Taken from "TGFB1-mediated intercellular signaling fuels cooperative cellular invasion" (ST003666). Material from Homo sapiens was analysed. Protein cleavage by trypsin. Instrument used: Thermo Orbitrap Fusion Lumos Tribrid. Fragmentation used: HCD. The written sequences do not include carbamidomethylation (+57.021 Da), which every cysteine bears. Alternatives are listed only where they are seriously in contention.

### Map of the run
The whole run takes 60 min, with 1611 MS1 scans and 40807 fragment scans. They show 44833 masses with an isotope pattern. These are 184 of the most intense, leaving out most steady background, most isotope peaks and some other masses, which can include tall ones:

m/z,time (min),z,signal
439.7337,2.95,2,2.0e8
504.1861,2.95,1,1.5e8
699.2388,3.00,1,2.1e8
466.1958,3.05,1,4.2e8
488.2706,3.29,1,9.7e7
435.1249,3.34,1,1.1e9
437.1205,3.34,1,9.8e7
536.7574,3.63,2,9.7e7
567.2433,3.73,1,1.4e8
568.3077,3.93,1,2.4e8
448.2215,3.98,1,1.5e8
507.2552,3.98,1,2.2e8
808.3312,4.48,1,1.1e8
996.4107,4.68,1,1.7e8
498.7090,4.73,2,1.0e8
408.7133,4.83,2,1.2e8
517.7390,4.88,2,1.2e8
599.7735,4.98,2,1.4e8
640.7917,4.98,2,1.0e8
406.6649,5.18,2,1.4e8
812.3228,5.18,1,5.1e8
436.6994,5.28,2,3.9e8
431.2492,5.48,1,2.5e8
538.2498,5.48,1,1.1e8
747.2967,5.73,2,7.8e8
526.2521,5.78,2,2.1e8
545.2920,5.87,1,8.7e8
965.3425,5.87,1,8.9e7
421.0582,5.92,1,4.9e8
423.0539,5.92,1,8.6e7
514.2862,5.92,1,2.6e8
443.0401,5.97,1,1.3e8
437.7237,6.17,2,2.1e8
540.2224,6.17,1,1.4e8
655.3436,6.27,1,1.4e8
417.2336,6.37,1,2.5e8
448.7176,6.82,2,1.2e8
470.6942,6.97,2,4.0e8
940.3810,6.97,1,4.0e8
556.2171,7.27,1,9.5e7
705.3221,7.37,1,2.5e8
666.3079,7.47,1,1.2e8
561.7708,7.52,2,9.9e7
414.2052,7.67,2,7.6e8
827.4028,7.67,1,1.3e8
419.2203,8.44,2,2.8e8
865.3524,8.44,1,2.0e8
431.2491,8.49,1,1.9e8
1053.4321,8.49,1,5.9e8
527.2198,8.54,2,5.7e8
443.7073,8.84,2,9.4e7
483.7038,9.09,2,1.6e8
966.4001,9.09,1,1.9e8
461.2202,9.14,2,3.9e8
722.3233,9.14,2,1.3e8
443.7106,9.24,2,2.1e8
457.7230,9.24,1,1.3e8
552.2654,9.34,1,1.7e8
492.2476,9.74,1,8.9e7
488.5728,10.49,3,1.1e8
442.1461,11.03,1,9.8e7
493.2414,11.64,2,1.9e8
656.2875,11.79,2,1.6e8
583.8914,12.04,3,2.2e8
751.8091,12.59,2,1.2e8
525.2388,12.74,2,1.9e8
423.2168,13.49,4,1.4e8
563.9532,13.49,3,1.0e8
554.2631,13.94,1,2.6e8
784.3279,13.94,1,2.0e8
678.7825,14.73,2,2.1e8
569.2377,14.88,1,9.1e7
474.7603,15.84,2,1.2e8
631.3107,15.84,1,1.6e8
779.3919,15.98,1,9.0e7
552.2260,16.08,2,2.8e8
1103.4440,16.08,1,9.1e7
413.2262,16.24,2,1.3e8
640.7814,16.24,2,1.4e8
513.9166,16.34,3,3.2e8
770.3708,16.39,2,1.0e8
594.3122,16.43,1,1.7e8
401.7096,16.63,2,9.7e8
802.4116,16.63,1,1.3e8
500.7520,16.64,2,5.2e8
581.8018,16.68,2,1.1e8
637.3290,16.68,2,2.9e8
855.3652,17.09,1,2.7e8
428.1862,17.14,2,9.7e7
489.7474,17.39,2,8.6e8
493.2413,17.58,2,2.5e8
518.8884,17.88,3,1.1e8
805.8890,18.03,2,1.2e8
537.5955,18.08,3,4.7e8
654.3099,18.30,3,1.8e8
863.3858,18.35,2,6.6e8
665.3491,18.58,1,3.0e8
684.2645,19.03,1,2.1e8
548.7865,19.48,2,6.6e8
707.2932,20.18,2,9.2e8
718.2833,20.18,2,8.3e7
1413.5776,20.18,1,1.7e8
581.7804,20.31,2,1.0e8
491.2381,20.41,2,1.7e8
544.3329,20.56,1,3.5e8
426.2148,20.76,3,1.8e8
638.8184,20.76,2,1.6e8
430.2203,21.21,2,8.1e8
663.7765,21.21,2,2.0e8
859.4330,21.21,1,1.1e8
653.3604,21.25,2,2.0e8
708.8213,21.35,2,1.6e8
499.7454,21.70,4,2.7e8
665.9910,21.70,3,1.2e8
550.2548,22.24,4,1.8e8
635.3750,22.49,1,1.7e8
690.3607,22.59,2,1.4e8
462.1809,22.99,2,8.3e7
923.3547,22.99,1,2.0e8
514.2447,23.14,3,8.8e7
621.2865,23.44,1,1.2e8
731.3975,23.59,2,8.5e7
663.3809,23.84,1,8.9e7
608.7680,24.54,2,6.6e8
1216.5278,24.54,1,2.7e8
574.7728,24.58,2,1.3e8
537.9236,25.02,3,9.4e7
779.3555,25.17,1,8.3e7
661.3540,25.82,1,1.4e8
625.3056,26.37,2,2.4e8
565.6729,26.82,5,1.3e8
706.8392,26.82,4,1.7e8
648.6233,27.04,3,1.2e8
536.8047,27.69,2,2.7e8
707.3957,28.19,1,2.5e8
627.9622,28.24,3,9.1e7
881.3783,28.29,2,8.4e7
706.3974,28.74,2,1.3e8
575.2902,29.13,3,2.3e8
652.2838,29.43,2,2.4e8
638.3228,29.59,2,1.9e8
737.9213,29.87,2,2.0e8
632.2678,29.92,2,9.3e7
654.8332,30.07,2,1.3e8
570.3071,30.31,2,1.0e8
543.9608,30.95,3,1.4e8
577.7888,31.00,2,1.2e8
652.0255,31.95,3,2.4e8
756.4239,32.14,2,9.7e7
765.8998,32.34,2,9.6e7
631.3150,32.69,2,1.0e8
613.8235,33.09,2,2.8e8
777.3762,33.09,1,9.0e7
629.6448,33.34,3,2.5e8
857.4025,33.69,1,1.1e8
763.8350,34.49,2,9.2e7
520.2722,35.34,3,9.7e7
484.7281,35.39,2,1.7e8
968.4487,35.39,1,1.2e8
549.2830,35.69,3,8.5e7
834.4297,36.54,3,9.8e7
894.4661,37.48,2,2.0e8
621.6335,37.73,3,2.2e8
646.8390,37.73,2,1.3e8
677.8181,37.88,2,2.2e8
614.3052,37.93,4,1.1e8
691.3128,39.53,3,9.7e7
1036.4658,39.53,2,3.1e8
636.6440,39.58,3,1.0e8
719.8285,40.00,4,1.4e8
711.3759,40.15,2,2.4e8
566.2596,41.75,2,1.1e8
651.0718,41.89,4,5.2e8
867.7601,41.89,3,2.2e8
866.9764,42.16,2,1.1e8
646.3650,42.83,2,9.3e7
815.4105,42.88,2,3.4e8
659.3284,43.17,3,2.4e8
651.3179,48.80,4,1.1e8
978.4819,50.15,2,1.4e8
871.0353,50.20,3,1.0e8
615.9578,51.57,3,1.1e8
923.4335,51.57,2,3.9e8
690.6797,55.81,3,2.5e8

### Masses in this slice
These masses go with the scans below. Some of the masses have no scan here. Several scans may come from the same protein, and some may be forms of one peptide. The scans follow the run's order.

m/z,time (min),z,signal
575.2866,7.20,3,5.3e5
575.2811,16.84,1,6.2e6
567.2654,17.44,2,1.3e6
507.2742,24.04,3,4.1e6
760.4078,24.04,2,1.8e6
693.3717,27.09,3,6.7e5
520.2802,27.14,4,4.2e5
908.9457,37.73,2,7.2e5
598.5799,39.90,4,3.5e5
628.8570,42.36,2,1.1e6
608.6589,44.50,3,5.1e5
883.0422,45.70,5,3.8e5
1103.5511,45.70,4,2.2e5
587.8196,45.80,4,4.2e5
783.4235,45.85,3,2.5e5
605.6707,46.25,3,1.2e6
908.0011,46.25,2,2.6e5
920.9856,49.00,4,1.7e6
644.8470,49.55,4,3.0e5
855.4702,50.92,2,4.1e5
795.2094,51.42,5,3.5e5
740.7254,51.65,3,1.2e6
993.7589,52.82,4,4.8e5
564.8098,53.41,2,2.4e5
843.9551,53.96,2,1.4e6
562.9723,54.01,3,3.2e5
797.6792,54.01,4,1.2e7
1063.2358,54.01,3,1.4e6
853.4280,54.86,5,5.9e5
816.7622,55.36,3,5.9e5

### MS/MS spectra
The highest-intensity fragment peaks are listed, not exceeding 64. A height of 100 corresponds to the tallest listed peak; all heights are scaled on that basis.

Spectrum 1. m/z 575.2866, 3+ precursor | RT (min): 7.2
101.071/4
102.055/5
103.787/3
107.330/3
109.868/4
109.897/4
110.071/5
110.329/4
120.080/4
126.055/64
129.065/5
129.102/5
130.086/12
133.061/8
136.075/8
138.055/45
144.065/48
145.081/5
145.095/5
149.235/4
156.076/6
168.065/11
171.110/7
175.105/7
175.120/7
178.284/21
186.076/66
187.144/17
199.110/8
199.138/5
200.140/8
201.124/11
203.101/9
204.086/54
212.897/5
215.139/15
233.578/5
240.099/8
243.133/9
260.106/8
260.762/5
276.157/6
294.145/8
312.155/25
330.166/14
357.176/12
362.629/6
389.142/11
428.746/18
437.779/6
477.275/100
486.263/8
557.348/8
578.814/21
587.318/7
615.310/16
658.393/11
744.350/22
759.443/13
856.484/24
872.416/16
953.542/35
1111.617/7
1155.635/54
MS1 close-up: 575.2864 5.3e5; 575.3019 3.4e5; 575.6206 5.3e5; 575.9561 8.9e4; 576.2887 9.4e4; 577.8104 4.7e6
Call: TTPPTTATPIR with O-linked sugar of composition HexNAc2Hex1 (+568.212 Da) (unlocalised) (90%)
Protein: Fibronectin (FN1, P02751)
Explained peaks:
mz,ion
175.120,y1 +R
557.348,y5
658.393,y6 +T
759.443,y7 +T
856.484,y8 +P
428.746,y8 2+
953.542,y9 +P
477.275,y9 2+
203.101,b2 +TT
175.105,a2
138.055,ox HexNAc fragment
144.065,ox HexNAc fragment
168.065,ox HexNAc-2H2O
186.076,ox HexNAc-H2O
204.086,ox HexNAc
1155.635,Y0
199.110,int TP

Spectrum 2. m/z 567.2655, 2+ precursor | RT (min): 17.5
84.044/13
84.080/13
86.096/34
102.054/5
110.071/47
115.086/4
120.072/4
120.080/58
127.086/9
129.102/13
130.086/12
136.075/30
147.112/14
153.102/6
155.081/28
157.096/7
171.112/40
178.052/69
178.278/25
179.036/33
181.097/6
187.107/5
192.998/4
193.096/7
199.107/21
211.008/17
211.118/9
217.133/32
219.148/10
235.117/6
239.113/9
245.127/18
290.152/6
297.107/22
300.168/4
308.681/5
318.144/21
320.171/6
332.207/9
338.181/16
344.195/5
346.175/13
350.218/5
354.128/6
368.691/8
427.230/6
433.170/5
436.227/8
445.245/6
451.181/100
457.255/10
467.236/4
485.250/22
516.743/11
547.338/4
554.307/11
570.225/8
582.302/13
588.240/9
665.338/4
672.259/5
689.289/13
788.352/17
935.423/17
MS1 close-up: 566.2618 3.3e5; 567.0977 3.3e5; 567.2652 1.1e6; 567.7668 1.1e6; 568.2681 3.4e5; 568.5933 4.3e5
Call: TPFVTHPGYD (99%)
Protein: Fibronectin (FN1, P02751)
Explained peaks:
mz,ion
297.107,y2 +YD
354.128,y3 +G
451.181,y4 +P
588.240,y5 +H
689.289,y6 +T
788.352,y7 +V
935.423,y8 +F
516.743,y9 2+ +P
199.107,b2 +TP
346.175,b3 +F
445.245,b4 +V
433.170,y4-H2O
570.225,y5-H2O
181.097,b2-H2O
427.230,b4-H2O
665.338,b6-H2O
171.112,a2
127.086,int PG-CO
155.081,int PG
211.118,int TH-CO
217.133,int PF-CO
235.117,int HP
239.113,int TH
245.127,int PF
318.144,int PGY
320.171,int VTH-H2O
338.181,int VTH
344.195,int PFV
485.250,int FVTH
582.302,int PFVTH
110.071,imm H
120.080,imm F
136.075,imm Y

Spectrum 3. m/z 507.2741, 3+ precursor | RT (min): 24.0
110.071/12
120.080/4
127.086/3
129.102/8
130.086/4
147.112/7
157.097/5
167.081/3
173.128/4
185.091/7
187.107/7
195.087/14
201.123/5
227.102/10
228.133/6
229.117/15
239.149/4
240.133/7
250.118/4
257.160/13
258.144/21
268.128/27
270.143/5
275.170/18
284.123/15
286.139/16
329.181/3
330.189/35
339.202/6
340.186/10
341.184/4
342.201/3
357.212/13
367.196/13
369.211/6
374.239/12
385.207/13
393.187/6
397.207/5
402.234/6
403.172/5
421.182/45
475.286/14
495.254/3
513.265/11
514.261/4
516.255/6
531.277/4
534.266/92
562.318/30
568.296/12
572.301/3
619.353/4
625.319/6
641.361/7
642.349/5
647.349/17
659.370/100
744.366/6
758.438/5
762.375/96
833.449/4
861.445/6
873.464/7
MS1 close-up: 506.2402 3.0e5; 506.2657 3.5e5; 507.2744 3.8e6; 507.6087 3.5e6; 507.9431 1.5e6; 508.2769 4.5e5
Call: HGPEILDVPSTVQK (99%)
Protein: Fibronectin (FN1, P02751)
Explained peaks:
mz,ion
147.112,y1 +K
275.170,y2 +Q
374.239,y3 +V
475.286,y4 +T
562.318,y5 +S
659.370,y6 +P
330.189,y6 2+
758.438,y7 +V
873.464,y8 +D
195.087,b2 +HG
421.182,b4 +PE
534.266,b5 +I
647.349,b6 +L
762.375,b7 +D
861.445,b8 +V
129.102,y1-H2O
130.086,y1-NH3
257.160,y2-H2O
258.144,y2-NH3
357.212,y3-NH3
641.361,y6-H2O
642.349,y6-NH3
403.172,b4-H2O
516.255,b5-H2O
744.366,b7-H2O
514.261,b10-H2O 2+
393.187,a4
619.353,a6
833.449,a8
157.097,int PS-CO
167.081,int PS-H2O
173.128,int TV-CO
185.091,int PS
201.123,int TV
227.102,int PE
228.133,int VQ
229.117,int LD
268.128,int PST-H2O
284.123,int GPE
286.139,int PST
329.181,int TVQ
340.186,int PEI
342.201,int ILD
385.207,int VPST
397.207,int GPEI
513.265,int PSTVQ
568.296,int PEILD
110.071,imm H

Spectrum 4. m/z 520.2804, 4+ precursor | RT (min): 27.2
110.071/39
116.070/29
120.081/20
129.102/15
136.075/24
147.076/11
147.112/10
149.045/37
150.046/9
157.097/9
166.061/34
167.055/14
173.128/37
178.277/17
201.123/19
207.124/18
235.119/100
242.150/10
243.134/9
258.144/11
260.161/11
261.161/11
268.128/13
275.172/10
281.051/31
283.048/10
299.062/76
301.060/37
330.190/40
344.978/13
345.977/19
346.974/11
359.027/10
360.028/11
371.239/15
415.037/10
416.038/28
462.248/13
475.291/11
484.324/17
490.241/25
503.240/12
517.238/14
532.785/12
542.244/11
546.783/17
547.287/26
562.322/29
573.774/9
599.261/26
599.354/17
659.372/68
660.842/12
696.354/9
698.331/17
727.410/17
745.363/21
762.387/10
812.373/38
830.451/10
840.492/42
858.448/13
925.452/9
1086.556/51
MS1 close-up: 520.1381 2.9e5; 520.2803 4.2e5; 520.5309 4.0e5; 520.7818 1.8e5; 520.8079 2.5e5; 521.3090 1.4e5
Compared with scan 3, this peptide measures about 558.29 Da heavier. Recurring here: scan 3's y1, y2, y4, y5, y6 and y6 2+.
Call: PHPNLHGPEILDVPSTVQK (99%)
Protein: Fibronectin (FN1, P02751)
Explained peaks:
mz,ion
147.112,y1 +K
275.172,y2 +Q
475.291,y4 +TV
562.322,y5 +S
659.372,y6 +P
330.190,y6 2+
235.119,b2 +PH
696.354,b6
490.241,b9 2+ +GPE
546.783,b10 2+ +I
660.842,b12 2+ +LD
129.102,y1-H2O
258.144,y2-NH3
207.124,a2
462.248,int HPNL
110.071,imm H

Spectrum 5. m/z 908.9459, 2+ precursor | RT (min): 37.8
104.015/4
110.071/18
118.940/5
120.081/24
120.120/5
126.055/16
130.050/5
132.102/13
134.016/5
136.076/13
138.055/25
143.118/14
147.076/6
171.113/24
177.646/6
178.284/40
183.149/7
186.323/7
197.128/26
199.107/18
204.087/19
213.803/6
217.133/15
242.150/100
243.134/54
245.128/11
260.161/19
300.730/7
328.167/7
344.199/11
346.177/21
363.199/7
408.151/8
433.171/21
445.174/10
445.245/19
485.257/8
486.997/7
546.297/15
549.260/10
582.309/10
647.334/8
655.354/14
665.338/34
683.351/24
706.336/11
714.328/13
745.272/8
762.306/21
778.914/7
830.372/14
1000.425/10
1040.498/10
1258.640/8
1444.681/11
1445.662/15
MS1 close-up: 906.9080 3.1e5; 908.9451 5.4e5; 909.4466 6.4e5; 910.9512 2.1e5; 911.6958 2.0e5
Compared with scan 2, the neutral mass is about 683.36 Da heavier. The peaks in common include scan 2's b2, b3 and b4.
Call: TPFVTHPGYDTGNGIQL (90%)
Protein: Fibronectin (FN1, P02751)
Explained peaks:
mz,ion
132.102,y1 +L
260.161,y2 +Q
199.107,b2 +TP
346.177,b3 +F
445.245,b4 +V
546.297,b5 +T
683.351,b6 +H
242.150,y2-H2O
243.134,y2-NH3
328.167,b3-H2O
665.338,b6-H2O
549.260,b10-H2O 2+
171.113,a2
655.354,a6
344.199,int PFV
433.171,int PGYD
110.071,imm H
120.081,imm F
136.076,imm Y

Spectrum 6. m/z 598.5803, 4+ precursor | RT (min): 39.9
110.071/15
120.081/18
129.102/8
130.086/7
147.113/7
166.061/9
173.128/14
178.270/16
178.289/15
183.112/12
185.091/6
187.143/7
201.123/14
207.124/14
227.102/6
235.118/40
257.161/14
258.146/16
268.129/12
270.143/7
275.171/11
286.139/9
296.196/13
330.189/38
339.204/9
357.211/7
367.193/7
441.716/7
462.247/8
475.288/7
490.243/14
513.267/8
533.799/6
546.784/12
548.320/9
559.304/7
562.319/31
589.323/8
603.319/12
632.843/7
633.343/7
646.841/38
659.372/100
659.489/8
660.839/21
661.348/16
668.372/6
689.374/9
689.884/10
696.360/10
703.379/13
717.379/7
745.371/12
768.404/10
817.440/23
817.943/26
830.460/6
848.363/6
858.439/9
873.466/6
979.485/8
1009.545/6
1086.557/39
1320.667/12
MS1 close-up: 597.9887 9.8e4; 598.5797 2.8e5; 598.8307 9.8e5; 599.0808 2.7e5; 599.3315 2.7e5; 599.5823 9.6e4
Against scan 4, the neutral mass is about 313.20 Da heavier. The peaks in common include that scan's y1, y2, y4, y5, y6 and y6 2+. Moved by the same mass, divided by the ion's charge: that scan's b2 to 548.320 (b5 here), b9 2+ to 646.841 (b12 2+ here), b10 2+ to 703.379 (b13 2+ here), b12 2+ to 817.440 (b15 2+ here).
Call: VTLPHPNLHGPEILDVPSTVQK (99%)
Protein: Fibronectin (FN1, P02751)
Explained peaks:
mz,ion
147.113,y1 +K
275.171,y2 +Q
475.288,y4 +TV
562.319,y5 +S
659.372,y6 +P
330.189,y6 2+
873.466,y8 +DV
201.123,b2 +VT
548.320,b5 +LPH
533.799,b10 2+
646.841,b12 2+ +PE
703.379,b13 2+ +I
817.440,b15 2+ +LD
129.102,y1-H2O
130.086,y1-NH3
257.161,y2-H2O
258.146,y2-NH3
357.211,y3-NH3
183.112,b2-H2O
296.196,b3-H2O
173.128,a2
185.091,int PS
207.124,int PH-CO
227.102,int PE
235.118,int PH
268.129,int PST-H2O
286.139,int PST
462.247,int HPNL
513.267,int PSTVQ
696.360,int PHPNLH
110.071,imm H
817.943,b15 2+ isotope

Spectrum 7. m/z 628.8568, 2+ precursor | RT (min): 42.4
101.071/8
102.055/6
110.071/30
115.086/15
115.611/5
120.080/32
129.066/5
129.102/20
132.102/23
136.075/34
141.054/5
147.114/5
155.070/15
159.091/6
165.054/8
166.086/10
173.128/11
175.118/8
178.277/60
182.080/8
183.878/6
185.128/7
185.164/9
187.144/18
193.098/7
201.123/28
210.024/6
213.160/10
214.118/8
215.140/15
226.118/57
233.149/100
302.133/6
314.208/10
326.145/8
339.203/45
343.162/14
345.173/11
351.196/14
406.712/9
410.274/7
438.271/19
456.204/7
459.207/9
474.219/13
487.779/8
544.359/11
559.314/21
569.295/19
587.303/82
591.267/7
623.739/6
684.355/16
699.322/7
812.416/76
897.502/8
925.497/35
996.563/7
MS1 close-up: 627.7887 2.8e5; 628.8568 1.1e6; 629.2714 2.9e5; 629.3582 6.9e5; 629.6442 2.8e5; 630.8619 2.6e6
Call: KTDELPQLVTL (99%)
Protein: Fibronectin (FN1, P02751)
Explained peaks:
mz,ion
132.102,y1 +L
233.149,y2 +T
345.173,b3 +KTD
474.219,b4 +E
587.303,b5 +L
684.355,b6 +P
812.416,b7 +Q
406.712,b7 2+
925.497,b8 +L
215.140,y2-H2O
314.208,y3-H2O
456.204,b4-H2O
569.295,b5-H2O
897.502,a8
339.203,int LPQ
438.271,int PQLV
459.207,int TDEL
101.071,imm Q
102.055,imm E

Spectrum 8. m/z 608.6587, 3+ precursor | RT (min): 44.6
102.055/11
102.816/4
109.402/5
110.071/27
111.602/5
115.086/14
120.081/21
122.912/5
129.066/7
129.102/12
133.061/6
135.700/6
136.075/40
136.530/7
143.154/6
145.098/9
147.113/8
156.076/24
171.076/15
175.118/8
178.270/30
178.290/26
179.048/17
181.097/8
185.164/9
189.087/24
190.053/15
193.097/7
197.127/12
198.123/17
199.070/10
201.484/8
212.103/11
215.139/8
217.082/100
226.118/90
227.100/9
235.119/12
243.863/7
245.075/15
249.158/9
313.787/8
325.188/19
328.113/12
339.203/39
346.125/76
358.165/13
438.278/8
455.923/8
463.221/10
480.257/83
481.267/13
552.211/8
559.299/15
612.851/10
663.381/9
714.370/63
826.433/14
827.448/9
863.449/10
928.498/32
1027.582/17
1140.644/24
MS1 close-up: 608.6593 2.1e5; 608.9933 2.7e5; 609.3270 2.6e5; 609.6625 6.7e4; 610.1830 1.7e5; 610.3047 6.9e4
Call: TDELPQLVTLPHPNLH (99%)
Protein: Fibronectin (FN1, P02751)
Explained peaks:
mz,ion
156.076,y1 +H
480.257,y4 +PNL
714.370,y6 +PH
827.448,y7 +L
928.498,y8 +T
1140.644,y10 +LV
217.082,b2 +TD
346.125,b3 +E
199.070,b2-H2O
328.113,b3-H2O
826.433,b15-NH3 2+
189.087,a2
197.127,int TL-H2O
198.123,int PQ-CO
212.103,int PN
215.139,int TL
226.118,int PQ
235.119,int PH
245.075,int DE
325.188,int PNL
339.203,int LPQ
559.299,int PHPNL
102.055,imm E
110.071,imm H

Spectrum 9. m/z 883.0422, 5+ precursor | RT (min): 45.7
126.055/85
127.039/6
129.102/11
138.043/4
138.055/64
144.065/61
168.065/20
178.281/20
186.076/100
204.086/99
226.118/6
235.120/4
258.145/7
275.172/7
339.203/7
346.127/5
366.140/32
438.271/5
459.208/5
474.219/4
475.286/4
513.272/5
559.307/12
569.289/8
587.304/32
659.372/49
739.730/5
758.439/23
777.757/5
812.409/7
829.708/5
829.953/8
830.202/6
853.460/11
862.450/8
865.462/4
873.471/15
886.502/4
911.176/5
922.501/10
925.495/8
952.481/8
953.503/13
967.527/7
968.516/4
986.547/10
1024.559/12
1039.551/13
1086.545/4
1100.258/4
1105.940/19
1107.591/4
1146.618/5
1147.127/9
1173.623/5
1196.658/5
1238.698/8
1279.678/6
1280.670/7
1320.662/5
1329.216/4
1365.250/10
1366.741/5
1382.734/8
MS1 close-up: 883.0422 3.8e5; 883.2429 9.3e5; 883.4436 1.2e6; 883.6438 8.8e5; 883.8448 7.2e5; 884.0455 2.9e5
Call: KTDELPQLVTLPHPNLHGPEILDVPSTVQK with O-linked sugar of composition HexNAc3Hex3 (+1095.397 Da); the site is not settled (90%)
Protein: Fibronectin (FN1, P02751)
Explained peaks:
mz,ion
275.172,y2 +QK
475.286,y4 +TV
659.372,y6 +PS
758.439,y7 +V
873.471,y8 +D
986.547,y9 +L
1382.734,y13
922.501,y17 2+
1039.551,y19 2+ +PH
1146.618,y21 2+ +TL
1365.250,y25 2+
474.219,b4
587.304,b5 +L
812.409,b7 +PQ
925.495,b8 +L
1024.559,b9 +V
1238.698,b11 +TL
967.527,b17 2+
739.730,b20 3+ +GPE
1279.678,b23 2+ +ILD
853.460,b23 3+
1329.216,b24 2+ +V
129.102,y1-H2O
258.145,y2-NH3
865.462,y16-NH3 2+
569.289,b5-H2O
1107.591,b10-H2O
559.307,a5
138.055,ox HexNAc fragment
144.065,ox HexNAc fragment
168.065,ox HexNAc-2H2O
186.076,ox HexNAc-H2O
204.086,ox HexNAc
366.140,ox HexHexNAc
829.708,Y0 4+
1105.940,Y0 3+
1173.623,Y1 3+
226.118,int PQ
235.120,int PH
339.203,int LPQ
346.127,int TDE
438.271,int PQLV
459.208,int TDEL
829.953,Y0 4+ isotope
830.202,Y0 4+ 2nd isotope
1147.127,y21 2+ isotope

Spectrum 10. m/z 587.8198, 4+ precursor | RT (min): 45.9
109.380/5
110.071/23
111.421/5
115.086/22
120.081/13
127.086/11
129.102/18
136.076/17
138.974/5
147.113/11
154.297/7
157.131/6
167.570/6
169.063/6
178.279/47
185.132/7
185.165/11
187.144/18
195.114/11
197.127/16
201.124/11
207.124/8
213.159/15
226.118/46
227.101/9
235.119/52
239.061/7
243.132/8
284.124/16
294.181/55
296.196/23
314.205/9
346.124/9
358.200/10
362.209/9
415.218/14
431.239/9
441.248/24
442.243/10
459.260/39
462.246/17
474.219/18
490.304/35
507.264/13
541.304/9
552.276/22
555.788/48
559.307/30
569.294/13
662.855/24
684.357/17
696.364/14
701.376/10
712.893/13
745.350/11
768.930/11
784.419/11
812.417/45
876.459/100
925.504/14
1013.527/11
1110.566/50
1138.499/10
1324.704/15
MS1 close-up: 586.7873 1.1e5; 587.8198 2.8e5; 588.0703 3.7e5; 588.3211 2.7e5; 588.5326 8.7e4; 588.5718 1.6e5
Relative to scan 7, the neutral mass is about 1091.55 Da heavier. Shared peaks include that scan's b4, b6, b7 and b8. Moved by the same mass: scan 7's y2 to 1324.704 (y12 here).
Call: KTDELPQLVTLPHPNLHGPEI (99%)
Protein: Fibronectin (FN1, P02751)
Explained peaks:
mz,ion
358.200,y3 +PEI
415.218,y4 +G
552.276,y5 +H
876.459,y8 +PNL
1013.527,y9 +H
507.264,y9 2+
1110.566,y10 +P
555.788,y10 2+
1324.704,y12 +TL
662.855,y12 2+
442.243,y12 3+
768.930,y14 2+ +LV
474.219,b4
684.357,b6 +LP
812.417,b7 +Q
925.504,b8 +L
243.132,y2-H2O
569.294,b5-H2O
784.419,a7
284.124,int GPE
346.124,int TDE
462.246,int HPNL
110.071,imm H

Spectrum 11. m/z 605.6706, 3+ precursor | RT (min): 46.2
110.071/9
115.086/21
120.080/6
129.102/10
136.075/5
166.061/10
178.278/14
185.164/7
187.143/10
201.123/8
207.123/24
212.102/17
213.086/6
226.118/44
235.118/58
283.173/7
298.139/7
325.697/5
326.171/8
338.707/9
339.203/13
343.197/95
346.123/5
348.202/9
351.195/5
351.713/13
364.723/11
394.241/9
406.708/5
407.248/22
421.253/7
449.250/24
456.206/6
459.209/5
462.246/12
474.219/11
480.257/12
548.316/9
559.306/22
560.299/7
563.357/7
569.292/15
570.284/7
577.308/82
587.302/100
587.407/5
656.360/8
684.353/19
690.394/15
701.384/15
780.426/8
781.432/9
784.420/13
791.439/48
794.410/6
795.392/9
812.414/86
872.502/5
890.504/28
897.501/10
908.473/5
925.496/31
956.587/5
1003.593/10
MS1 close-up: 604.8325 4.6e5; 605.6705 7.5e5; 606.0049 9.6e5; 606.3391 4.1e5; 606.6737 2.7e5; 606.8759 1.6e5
Compared with scan 10, this peptide measures about 533.26 Da lighter. Shared peaks include scan 10's b4, b6, b7 and b8. Shifted by that mass: scan 10's y8 to 343.197 (y3 here), y9 to 480.257 (y4 here), y10 to 577.308 (y5 here), y12 to 791.439 (y7 here).
Call: KTDELPQLVTLPHPNL (99%)
Protein: Fibronectin (FN1, P02751)
Explained peaks:
mz,ion
343.197,y3 +PNL
480.257,y4 +H
577.308,y5 +P
690.394,y6 +L
791.439,y7 +T
890.504,y8 +V
1003.593,y9 +L
474.219,b4
587.302,b5 +L
684.353,b6 +P
812.414,b7 +Q
406.708,b7 2+
925.496,b8 +L
326.171,y3-NH3
462.246,y4-H2O
872.502,y8-H2O
784.420,y14-H2O 2+
456.206,b4-H2O
569.292,b5-H2O
794.410,b7-H2O
795.392,b7-NH3
908.473,b8-NH3
559.306,a5
656.360,a6
897.501,a8
201.123,int VT
207.123,int PH-CO
212.102,int PN
226.118,int PQ
235.118,int PH
339.203,int LPQ
346.123,int TDE
348.202,int LPH
449.250,int TLPH
459.209,int TDEL
110.071,imm H

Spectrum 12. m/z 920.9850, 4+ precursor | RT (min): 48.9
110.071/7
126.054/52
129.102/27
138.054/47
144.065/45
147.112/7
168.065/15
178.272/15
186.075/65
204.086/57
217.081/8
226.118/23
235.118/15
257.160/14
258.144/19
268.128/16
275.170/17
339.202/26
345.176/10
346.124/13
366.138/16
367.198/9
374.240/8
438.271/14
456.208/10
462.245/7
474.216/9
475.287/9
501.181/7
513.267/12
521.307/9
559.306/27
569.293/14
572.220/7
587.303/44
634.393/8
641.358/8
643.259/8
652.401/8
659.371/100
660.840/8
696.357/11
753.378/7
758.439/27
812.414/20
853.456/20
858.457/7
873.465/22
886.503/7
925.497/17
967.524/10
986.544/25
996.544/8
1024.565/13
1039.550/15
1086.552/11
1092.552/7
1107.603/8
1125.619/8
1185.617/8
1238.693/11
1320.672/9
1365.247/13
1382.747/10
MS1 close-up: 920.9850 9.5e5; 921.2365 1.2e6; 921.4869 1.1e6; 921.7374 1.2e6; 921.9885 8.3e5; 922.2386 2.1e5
Call: unassigned

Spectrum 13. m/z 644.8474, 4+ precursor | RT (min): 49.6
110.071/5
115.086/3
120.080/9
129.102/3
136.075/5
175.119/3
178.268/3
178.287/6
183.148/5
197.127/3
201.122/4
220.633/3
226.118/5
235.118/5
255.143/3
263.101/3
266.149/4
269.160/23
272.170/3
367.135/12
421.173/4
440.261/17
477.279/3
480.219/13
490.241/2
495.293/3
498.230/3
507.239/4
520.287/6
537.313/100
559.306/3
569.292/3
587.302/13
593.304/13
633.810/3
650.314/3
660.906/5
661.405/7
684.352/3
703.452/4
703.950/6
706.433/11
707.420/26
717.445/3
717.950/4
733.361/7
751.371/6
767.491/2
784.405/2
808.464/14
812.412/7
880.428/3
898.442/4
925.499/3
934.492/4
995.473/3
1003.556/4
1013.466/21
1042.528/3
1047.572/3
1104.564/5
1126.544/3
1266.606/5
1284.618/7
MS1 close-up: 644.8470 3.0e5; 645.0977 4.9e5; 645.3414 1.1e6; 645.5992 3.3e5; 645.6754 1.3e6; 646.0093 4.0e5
Relative to scan 10, the neutral mass is about 228.11 Da heavier. Recurring here: scan 10's b6, b7 and b8. Moved by the same mass: that scan's y8 to 1104.564 (y10 here).
Call: KTDELPQLVTLPHPNLHGPEILD (60%)
Protein: Fibronectin (FN1, P02751), if the peptide is right
Explained peaks:
mz,ion
1104.564,y10
587.302,b5
684.352,b6 +P
812.412,b7 +Q
925.499,b8 +L
569.292,b5-H2O
559.306,a5
110.071,imm H

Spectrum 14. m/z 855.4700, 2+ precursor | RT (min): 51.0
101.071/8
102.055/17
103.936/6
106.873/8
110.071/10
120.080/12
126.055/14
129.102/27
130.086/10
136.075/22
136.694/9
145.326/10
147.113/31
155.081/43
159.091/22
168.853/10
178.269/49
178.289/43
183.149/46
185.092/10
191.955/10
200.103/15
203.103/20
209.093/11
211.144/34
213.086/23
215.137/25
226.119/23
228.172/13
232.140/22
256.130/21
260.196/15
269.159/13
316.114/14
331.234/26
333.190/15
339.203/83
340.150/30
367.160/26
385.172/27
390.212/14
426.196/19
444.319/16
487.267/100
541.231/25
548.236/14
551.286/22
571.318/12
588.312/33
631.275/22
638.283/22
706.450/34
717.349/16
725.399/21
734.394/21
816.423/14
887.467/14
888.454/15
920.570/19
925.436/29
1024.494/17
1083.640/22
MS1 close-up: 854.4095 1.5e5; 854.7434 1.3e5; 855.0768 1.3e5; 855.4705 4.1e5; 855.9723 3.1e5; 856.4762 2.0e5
Call: LEPGTEYTIYVIALK (99%)
Protein: Fibronectin (FN1, P02751)
Explained peaks:
mz,ion
147.113,y1 +K
260.196,y2 +L
331.234,y3 +A
444.319,y4 +I
706.450,y6 +YV
920.570,y8 +TI
1083.640,y9 +Y
734.394,y13 2+
129.102,y1-H2O
130.086,y1-NH3
725.399,y13-H2O 2+
215.137,a2
102.055,imm E
136.075,imm Y

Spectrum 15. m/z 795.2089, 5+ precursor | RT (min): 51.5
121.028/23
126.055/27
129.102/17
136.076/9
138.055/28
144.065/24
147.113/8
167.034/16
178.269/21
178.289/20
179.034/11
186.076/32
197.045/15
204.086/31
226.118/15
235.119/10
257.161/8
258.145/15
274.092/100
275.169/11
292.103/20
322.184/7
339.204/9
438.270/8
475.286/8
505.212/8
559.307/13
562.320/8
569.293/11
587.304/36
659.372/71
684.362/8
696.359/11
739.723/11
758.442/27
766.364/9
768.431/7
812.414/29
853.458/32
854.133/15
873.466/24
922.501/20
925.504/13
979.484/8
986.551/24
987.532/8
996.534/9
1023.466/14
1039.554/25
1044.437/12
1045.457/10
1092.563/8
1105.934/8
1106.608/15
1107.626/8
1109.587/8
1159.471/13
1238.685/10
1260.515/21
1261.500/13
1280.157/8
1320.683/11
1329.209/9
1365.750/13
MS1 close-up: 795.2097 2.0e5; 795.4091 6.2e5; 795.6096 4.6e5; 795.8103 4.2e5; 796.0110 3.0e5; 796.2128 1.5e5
Call: KTDELPQLVTLPHPNLHGPEILDVPSTVQK plus O-linked sugar of composition HexNAc1Hex1NeuAc1 (+656.228 Da), site not determined (90%)
Protein: Fibronectin (FN1, P02751)
Explained peaks:
mz,ion
147.113,y1 +K
275.169,y2 +Q
475.286,y4 +TV
562.320,y5 +S
659.372,y6 +P
758.442,y7 +V
873.466,y8 +D
986.551,y9 +L
922.501,y17 2+
1039.554,y19 2+ +PH
587.304,b5
684.362,b6 +P
812.414,b7 +Q
925.504,b8 +L
1238.685,b11 +VTL
739.723,b20 3+
853.458,b23 3+ +ILD
1329.209,b24 2+ +V
129.102,y1-H2O
257.161,y2-H2O
258.145,y2-NH3
569.293,b5-H2O
987.532,b18-NH3 2+
559.307,a5
138.055,ox HexNAc fragment
144.065,ox HexNAc fragment
186.076,ox HexNAc-H2O
204.086,ox HexNAc
274.092,ox NeuAc-H2O
292.103,ox NeuAc
1105.934,Y0 3+
226.118,int PQ
235.119,int PH
339.204,int LPQ
438.270,int PQLV
696.359,int PHPNLH

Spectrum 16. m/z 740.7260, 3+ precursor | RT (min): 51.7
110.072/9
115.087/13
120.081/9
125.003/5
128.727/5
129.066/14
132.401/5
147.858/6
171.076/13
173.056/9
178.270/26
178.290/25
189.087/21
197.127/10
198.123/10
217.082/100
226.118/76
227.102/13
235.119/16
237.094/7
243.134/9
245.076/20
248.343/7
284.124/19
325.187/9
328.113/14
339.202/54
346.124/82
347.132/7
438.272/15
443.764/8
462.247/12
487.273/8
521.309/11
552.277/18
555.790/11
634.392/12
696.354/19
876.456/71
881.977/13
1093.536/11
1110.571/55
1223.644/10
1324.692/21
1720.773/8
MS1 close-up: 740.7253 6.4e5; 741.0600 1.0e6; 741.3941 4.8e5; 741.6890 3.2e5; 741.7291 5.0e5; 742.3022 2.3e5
Relative to scan 10, this peptide measures about 128.09 Da lighter. Recurring here: scan 10's y5, y8, y10, y10 2+ and y12. Moved by the same mass: that scan's b4 to 346.124 (b3 here).
Call: TDELPQLVTLPHPNLHGPEI (90%)
Protein: Fibronectin (FN1, P02751)
Explained peaks:
mz,ion
552.277,y5
876.456,y8 +PNL
1110.571,y10 +PH
555.790,y10 2+
1223.644,y11 +L
1324.692,y12 +T
217.082,b2 +TD
346.124,b3 +E
243.134,y2-H2O
1093.536,y10-NH3
328.113,b3-H2O
189.087,a2
198.123,int PQ-CO
226.118,int PQ
227.102,int PE
235.119,int PH
245.076,int DE
284.124,int GPE
325.187,int PNL
339.202,int LPQ
438.272,int PQLV
462.247,int HPNL
696.354,int PHPNLH
110.072,imm H

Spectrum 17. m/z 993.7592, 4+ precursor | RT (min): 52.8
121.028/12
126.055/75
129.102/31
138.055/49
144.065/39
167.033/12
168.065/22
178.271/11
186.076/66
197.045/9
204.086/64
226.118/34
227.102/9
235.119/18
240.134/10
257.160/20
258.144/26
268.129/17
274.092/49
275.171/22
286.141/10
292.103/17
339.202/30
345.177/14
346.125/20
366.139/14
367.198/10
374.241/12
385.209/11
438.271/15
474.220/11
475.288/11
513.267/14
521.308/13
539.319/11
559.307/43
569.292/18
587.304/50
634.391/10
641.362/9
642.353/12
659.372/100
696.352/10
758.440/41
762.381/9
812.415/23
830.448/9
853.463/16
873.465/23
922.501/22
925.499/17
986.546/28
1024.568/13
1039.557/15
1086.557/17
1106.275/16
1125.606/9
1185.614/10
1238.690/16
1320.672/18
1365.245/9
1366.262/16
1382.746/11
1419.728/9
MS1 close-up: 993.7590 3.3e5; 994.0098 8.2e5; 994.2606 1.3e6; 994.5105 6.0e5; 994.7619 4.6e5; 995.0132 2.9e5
Call: not identified

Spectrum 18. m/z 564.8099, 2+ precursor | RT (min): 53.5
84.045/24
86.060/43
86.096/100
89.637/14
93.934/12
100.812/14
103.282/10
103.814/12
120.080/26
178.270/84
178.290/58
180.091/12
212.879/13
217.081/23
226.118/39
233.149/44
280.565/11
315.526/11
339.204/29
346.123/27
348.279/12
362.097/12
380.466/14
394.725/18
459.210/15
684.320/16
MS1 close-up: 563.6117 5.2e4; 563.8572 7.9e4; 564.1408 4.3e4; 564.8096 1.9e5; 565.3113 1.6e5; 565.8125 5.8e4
Relative to scan 7, this peptide measures about 128.09 Da lighter. Recurring here: that scan's y2. Moved by the same mass: scan 7's b3 to 217.081 (b2 here), b4 to 346.123 (b3 here), b5 to 459.210 (b4 here), b7 to 684.320 (b6 here).
Call: TDELPQLVTL (99%)
Protein: Fibronectin (FN1, P02751)
Explained peaks:
mz,ion
233.149,y2 +TL
217.081,b2 +TD
346.123,b3 +E
459.210,b4 +L
684.320,b6 +PQ
339.204,int LPQ
84.045,imm E-H2O
86.096,imm L/I

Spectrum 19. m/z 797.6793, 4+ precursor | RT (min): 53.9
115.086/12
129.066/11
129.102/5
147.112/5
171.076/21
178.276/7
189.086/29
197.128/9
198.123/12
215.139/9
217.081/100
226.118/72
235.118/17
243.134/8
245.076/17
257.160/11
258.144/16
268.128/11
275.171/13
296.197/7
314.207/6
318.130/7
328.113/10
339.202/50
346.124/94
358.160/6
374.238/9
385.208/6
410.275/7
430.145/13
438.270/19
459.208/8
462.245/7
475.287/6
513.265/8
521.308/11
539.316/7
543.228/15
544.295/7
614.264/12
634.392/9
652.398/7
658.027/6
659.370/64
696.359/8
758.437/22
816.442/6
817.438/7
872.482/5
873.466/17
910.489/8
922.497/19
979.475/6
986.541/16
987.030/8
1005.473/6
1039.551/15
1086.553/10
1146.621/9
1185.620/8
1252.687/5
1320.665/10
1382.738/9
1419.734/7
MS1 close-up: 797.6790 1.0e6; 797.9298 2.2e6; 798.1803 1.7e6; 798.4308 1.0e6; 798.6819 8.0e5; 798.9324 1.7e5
Against scan 6, the neutral mass is about 796.40 Da heavier. Shared peaks include that scan's y1, y2, y4, y6 and y8.
Call: TDELPQLVTLPHPNLHGPEILDVPSTVQK (99%)
Protein: Fibronectin (FN1, P02751)
Explained peaks:
mz,ion
147.112,y1 +K
275.171,y2 +Q
374.238,y3 +V
475.287,y4 +T
659.370,y6 +PS
758.437,y7 +V
873.466,y8 +D
986.541,y9 +L
1382.738,y13
922.497,y17 2+
1039.551,y19 2+ +PH
1146.621,y21 2+ +TL
1252.687,y23 2+ +LV
217.081,b2 +TD
346.124,b3 +E
459.208,b4 +L
129.102,y1-H2O
257.160,y2-H2O
258.144,y2-NH3
328.113,b3-H2O
189.086,a2
318.130,a3
197.128,int VP
198.123,int PQ-CO
215.139,int TL
226.118,int PQ
235.118,int PH
243.134,int EL
245.076,int DE
296.197,int LVT-H2O
314.207,int LVT
339.202,int LPQ
358.160,int DEL
385.208,int VPST
438.270,int PQLV
462.245,int HPNL
513.265,int PSTVQ
539.316,int PQLVT
652.398,int PQLVTL
696.359,int PHPNLH

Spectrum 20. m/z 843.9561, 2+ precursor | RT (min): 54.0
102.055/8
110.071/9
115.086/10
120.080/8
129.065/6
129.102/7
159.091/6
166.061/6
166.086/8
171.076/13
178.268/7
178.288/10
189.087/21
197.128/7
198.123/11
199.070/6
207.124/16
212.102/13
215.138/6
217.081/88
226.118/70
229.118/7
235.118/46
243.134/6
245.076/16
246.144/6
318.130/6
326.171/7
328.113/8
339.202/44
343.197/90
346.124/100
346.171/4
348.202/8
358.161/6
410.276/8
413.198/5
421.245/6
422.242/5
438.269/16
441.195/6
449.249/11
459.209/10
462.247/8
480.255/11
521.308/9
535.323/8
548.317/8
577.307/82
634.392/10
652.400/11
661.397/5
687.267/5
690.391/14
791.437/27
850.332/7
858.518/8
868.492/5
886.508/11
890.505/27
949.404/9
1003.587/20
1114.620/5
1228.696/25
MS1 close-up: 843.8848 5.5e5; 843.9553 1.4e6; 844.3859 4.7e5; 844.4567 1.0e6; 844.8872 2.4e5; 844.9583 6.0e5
Against scan 11, this peptide measures about 128.09 Da lighter. Shared peaks include scan 11's y3, y4, y5, y6, y7, y8 and y9. Shifted by that mass: that scan's b4 to 346.124 (b3 here), b5 to 459.209 (b4 here).
Call: TDELPQLVTLPHPNL (99%)
Protein: Fibronectin (FN1, P02751)
Explained peaks:
mz,ion
246.144,y2 +NL
343.197,y3 +P
480.255,y4 +H
577.307,y5 +P
690.391,y6 +L
791.437,y7 +T
890.505,y8 +V
1003.587,y9 +L
1228.696,y11 +PQ
217.081,b2 +TD
346.124,b3 +E
459.209,b4 +L
229.118,y2-NH3
326.171,y3-NH3
462.247,y4-H2O
1114.620,y10-NH3
199.070,b2-H2O
328.113,b3-H2O
441.195,b4-H2O
189.087,a2
318.130,a3
197.128,int TL-H2O
198.123,int PQ-CO
207.124,int PH-CO
212.102,int PN
215.138,int TL
226.118,int PQ
235.118,int PH
243.134,int EL
245.076,int DE
339.202,int LPQ
348.202,int LPH
358.161,int DEL
438.269,int PQLV
449.249,int TLPH
652.400,int PQLVTL
102.055,imm E
110.071,imm H

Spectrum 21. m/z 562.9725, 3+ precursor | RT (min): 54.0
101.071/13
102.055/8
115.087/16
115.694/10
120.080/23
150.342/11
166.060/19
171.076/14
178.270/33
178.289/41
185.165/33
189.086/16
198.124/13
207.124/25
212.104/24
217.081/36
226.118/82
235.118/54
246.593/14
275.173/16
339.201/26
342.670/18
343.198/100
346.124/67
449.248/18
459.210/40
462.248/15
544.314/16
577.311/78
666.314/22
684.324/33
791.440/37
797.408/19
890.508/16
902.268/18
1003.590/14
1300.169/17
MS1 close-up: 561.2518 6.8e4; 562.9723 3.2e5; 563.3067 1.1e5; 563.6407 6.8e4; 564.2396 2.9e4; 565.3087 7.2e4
Same neutral mass as scan 20, in a different charge state and at about the same time. Shared peaks include scan 20's b2, b3, b4, y3, y5, y7, y8 and y9.
Call: TDELPQLVTLPHPNL (99%)
Protein: Fibronectin (FN1, P02751)
Explained peaks:
mz,ion
343.198,y3 +PNL
577.311,y5 +PH
791.440,y7 +TL
890.508,y8 +V
1003.590,y9 +L
217.081,b2 +TD
346.124,b3 +E
459.210,b4 +L
684.324,b6 +PQ
797.408,b7 +L
462.248,y4-H2O
666.314,b6-H2O
189.086,a2
198.124,int PQ-CO
207.124,int PH-CO
212.104,int PN
226.118,int PQ
235.118,int PH
339.201,int LPQ
449.248,int TLPH
101.071,imm Q
102.055,imm E

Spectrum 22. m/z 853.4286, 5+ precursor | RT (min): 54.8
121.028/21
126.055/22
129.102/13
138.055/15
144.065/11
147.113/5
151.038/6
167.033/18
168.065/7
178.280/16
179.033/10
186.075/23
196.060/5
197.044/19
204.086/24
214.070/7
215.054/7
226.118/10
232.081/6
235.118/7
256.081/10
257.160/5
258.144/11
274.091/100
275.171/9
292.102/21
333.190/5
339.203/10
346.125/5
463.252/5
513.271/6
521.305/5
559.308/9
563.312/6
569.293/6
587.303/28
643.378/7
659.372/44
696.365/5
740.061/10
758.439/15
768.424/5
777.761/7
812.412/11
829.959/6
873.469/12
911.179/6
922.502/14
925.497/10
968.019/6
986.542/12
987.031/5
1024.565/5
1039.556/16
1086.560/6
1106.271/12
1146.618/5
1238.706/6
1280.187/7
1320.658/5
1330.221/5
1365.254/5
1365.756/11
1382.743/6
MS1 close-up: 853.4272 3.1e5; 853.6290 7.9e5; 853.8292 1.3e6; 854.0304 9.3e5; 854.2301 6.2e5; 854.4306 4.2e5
Call: not identified

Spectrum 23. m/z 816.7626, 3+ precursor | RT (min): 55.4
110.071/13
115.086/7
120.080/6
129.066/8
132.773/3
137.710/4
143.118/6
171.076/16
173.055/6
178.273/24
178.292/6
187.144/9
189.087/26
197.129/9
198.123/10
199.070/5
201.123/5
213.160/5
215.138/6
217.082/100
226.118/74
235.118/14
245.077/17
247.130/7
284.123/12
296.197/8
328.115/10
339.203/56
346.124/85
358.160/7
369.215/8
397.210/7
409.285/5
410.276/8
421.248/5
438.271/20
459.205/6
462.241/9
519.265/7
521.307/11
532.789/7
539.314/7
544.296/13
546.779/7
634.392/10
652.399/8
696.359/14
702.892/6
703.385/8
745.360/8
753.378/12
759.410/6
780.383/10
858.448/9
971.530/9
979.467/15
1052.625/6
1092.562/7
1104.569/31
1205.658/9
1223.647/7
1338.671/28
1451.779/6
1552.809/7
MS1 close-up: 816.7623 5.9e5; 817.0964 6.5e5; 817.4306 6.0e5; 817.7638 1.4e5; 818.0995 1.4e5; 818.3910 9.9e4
Compared with scan 16, this peptide measures about 228.11 Da heavier. Shared peaks include scan 16's b2 and b3. Moved by the same mass: that scan's y5 to 780.383 (y7 here), y8 to 1104.569 (y10 here), y10 to 1338.671 (y12 here), y11 to 1451.779 (y13 here), y12 to 1552.809 (y14 here).
Call: TDELPQLVTLPHPNLHGPEILD (90%)
Protein: Fibronectin (FN1, P02751)
Explained peaks:
mz,ion
247.130,y2 +LD
780.383,y7
1104.569,y10 +PNL
1338.671,y12 +PH
1451.779,y13 +L
1552.809,y14 +T
217.082,b2 +TD
346.124,b3 +E
459.205,b4 +L
199.070,b2-H2O
328.115,b3-H2O
971.530,b18-H2O 2+
1092.562,b20-H2O 2+
189.087,a2
284.123,int GPE
339.203,int LPQ
358.160,int DEL
397.210,int GPEI
438.271,int PQLV
519.265,int PNLHG
539.314,int PQLVT
652.399,int PQLVTL
696.359,int PHPNLH
110.071,imm H

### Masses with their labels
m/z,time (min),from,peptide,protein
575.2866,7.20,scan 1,TTPPTTATPIR with O-linked sugar of composition HexNAc2Hex1 (+568.212 Da) (unlocalised),FN1
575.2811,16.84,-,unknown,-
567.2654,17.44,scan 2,TPFVTHPGYD,FN1
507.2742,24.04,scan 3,HGPEILDVPSTVQK,FN1
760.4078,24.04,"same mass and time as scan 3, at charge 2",HGPEILDVPSTVQK,FN1
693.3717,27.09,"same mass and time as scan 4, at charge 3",PHPNLHGPEILDVPSTVQK,FN1
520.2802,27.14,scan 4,PHPNLHGPEILDVPSTVQK,FN1
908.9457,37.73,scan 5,TPFVTHPGYDTGNGIQL,FN1
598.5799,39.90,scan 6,VTLPHPNLHGPEILDVPSTVQK,FN1
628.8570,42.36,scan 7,KTDELPQLVTL,FN1
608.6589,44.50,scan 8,TDELPQLVTLPHPNLH,FN1
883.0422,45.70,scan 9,KTDELPQLVTLPHPNLHGPEILDVPSTVQK with O-linked sugar of composition HexNAc3Hex3 (+1095.397 Da) (unlocalised),FN1
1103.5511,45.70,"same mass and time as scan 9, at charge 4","KTDELPQLVTLPHPNLHGPEILDVPSTVQK and O-linked sugar of composition HexNAc3Hex3 (+1095.397 Da), position not fixed by the fragments",FN1
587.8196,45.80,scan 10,KTDELPQLVTLPHPNLHGPEI,FN1
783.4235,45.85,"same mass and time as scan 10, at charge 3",KTDELPQLVTLPHPNLHGPEI,FN1
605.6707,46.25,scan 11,KTDELPQLVTLPHPNL,FN1
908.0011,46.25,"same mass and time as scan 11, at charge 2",KTDELPQLVTLPHPNL,FN1
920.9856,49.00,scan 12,unknown,-
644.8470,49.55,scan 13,KTDELPQLVTLPHPNLHGPEILD (uncertain),"FN1, if the peptide is right"
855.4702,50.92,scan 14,LEPGTEYTIYVIALK,FN1
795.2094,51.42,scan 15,KTDELPQLVTLPHPNLHGPEILDVPSTVQK + O-linked sugar of composition HexNAc1Hex1NeuAc1 (+656.228 Da) (site open),FN1
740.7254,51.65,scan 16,TDELPQLVTLPHPNLHGPEI,FN1
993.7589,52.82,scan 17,unknown,-
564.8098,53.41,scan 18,TDELPQLVTL,FN1
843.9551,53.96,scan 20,TDELPQLVTLPHPNL,FN1
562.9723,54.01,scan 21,TDELPQLVTLPHPNL,FN1
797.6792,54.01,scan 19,TDELPQLVTLPHPNLHGPEILDVPSTVQK,FN1
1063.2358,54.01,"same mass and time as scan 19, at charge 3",TDELPQLVTLPHPNLHGPEILDVPSTVQK,FN1
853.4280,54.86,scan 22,unknown,-
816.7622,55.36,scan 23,TDELPQLVTLPHPNLHGPEILD,FN1

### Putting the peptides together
- Scans 1, 2, 3, 4, 5, 6, 7, 8, 9, 10, 11, 14, 15, 16, 18, 19, 20, 21 and 23: 17 peptides of Fibronectin (FN1, P02751). These scans cover residues 2054-2068, 2081-2127 and 2151-2161 of its 2477 residues. Scan 13 may belong here too.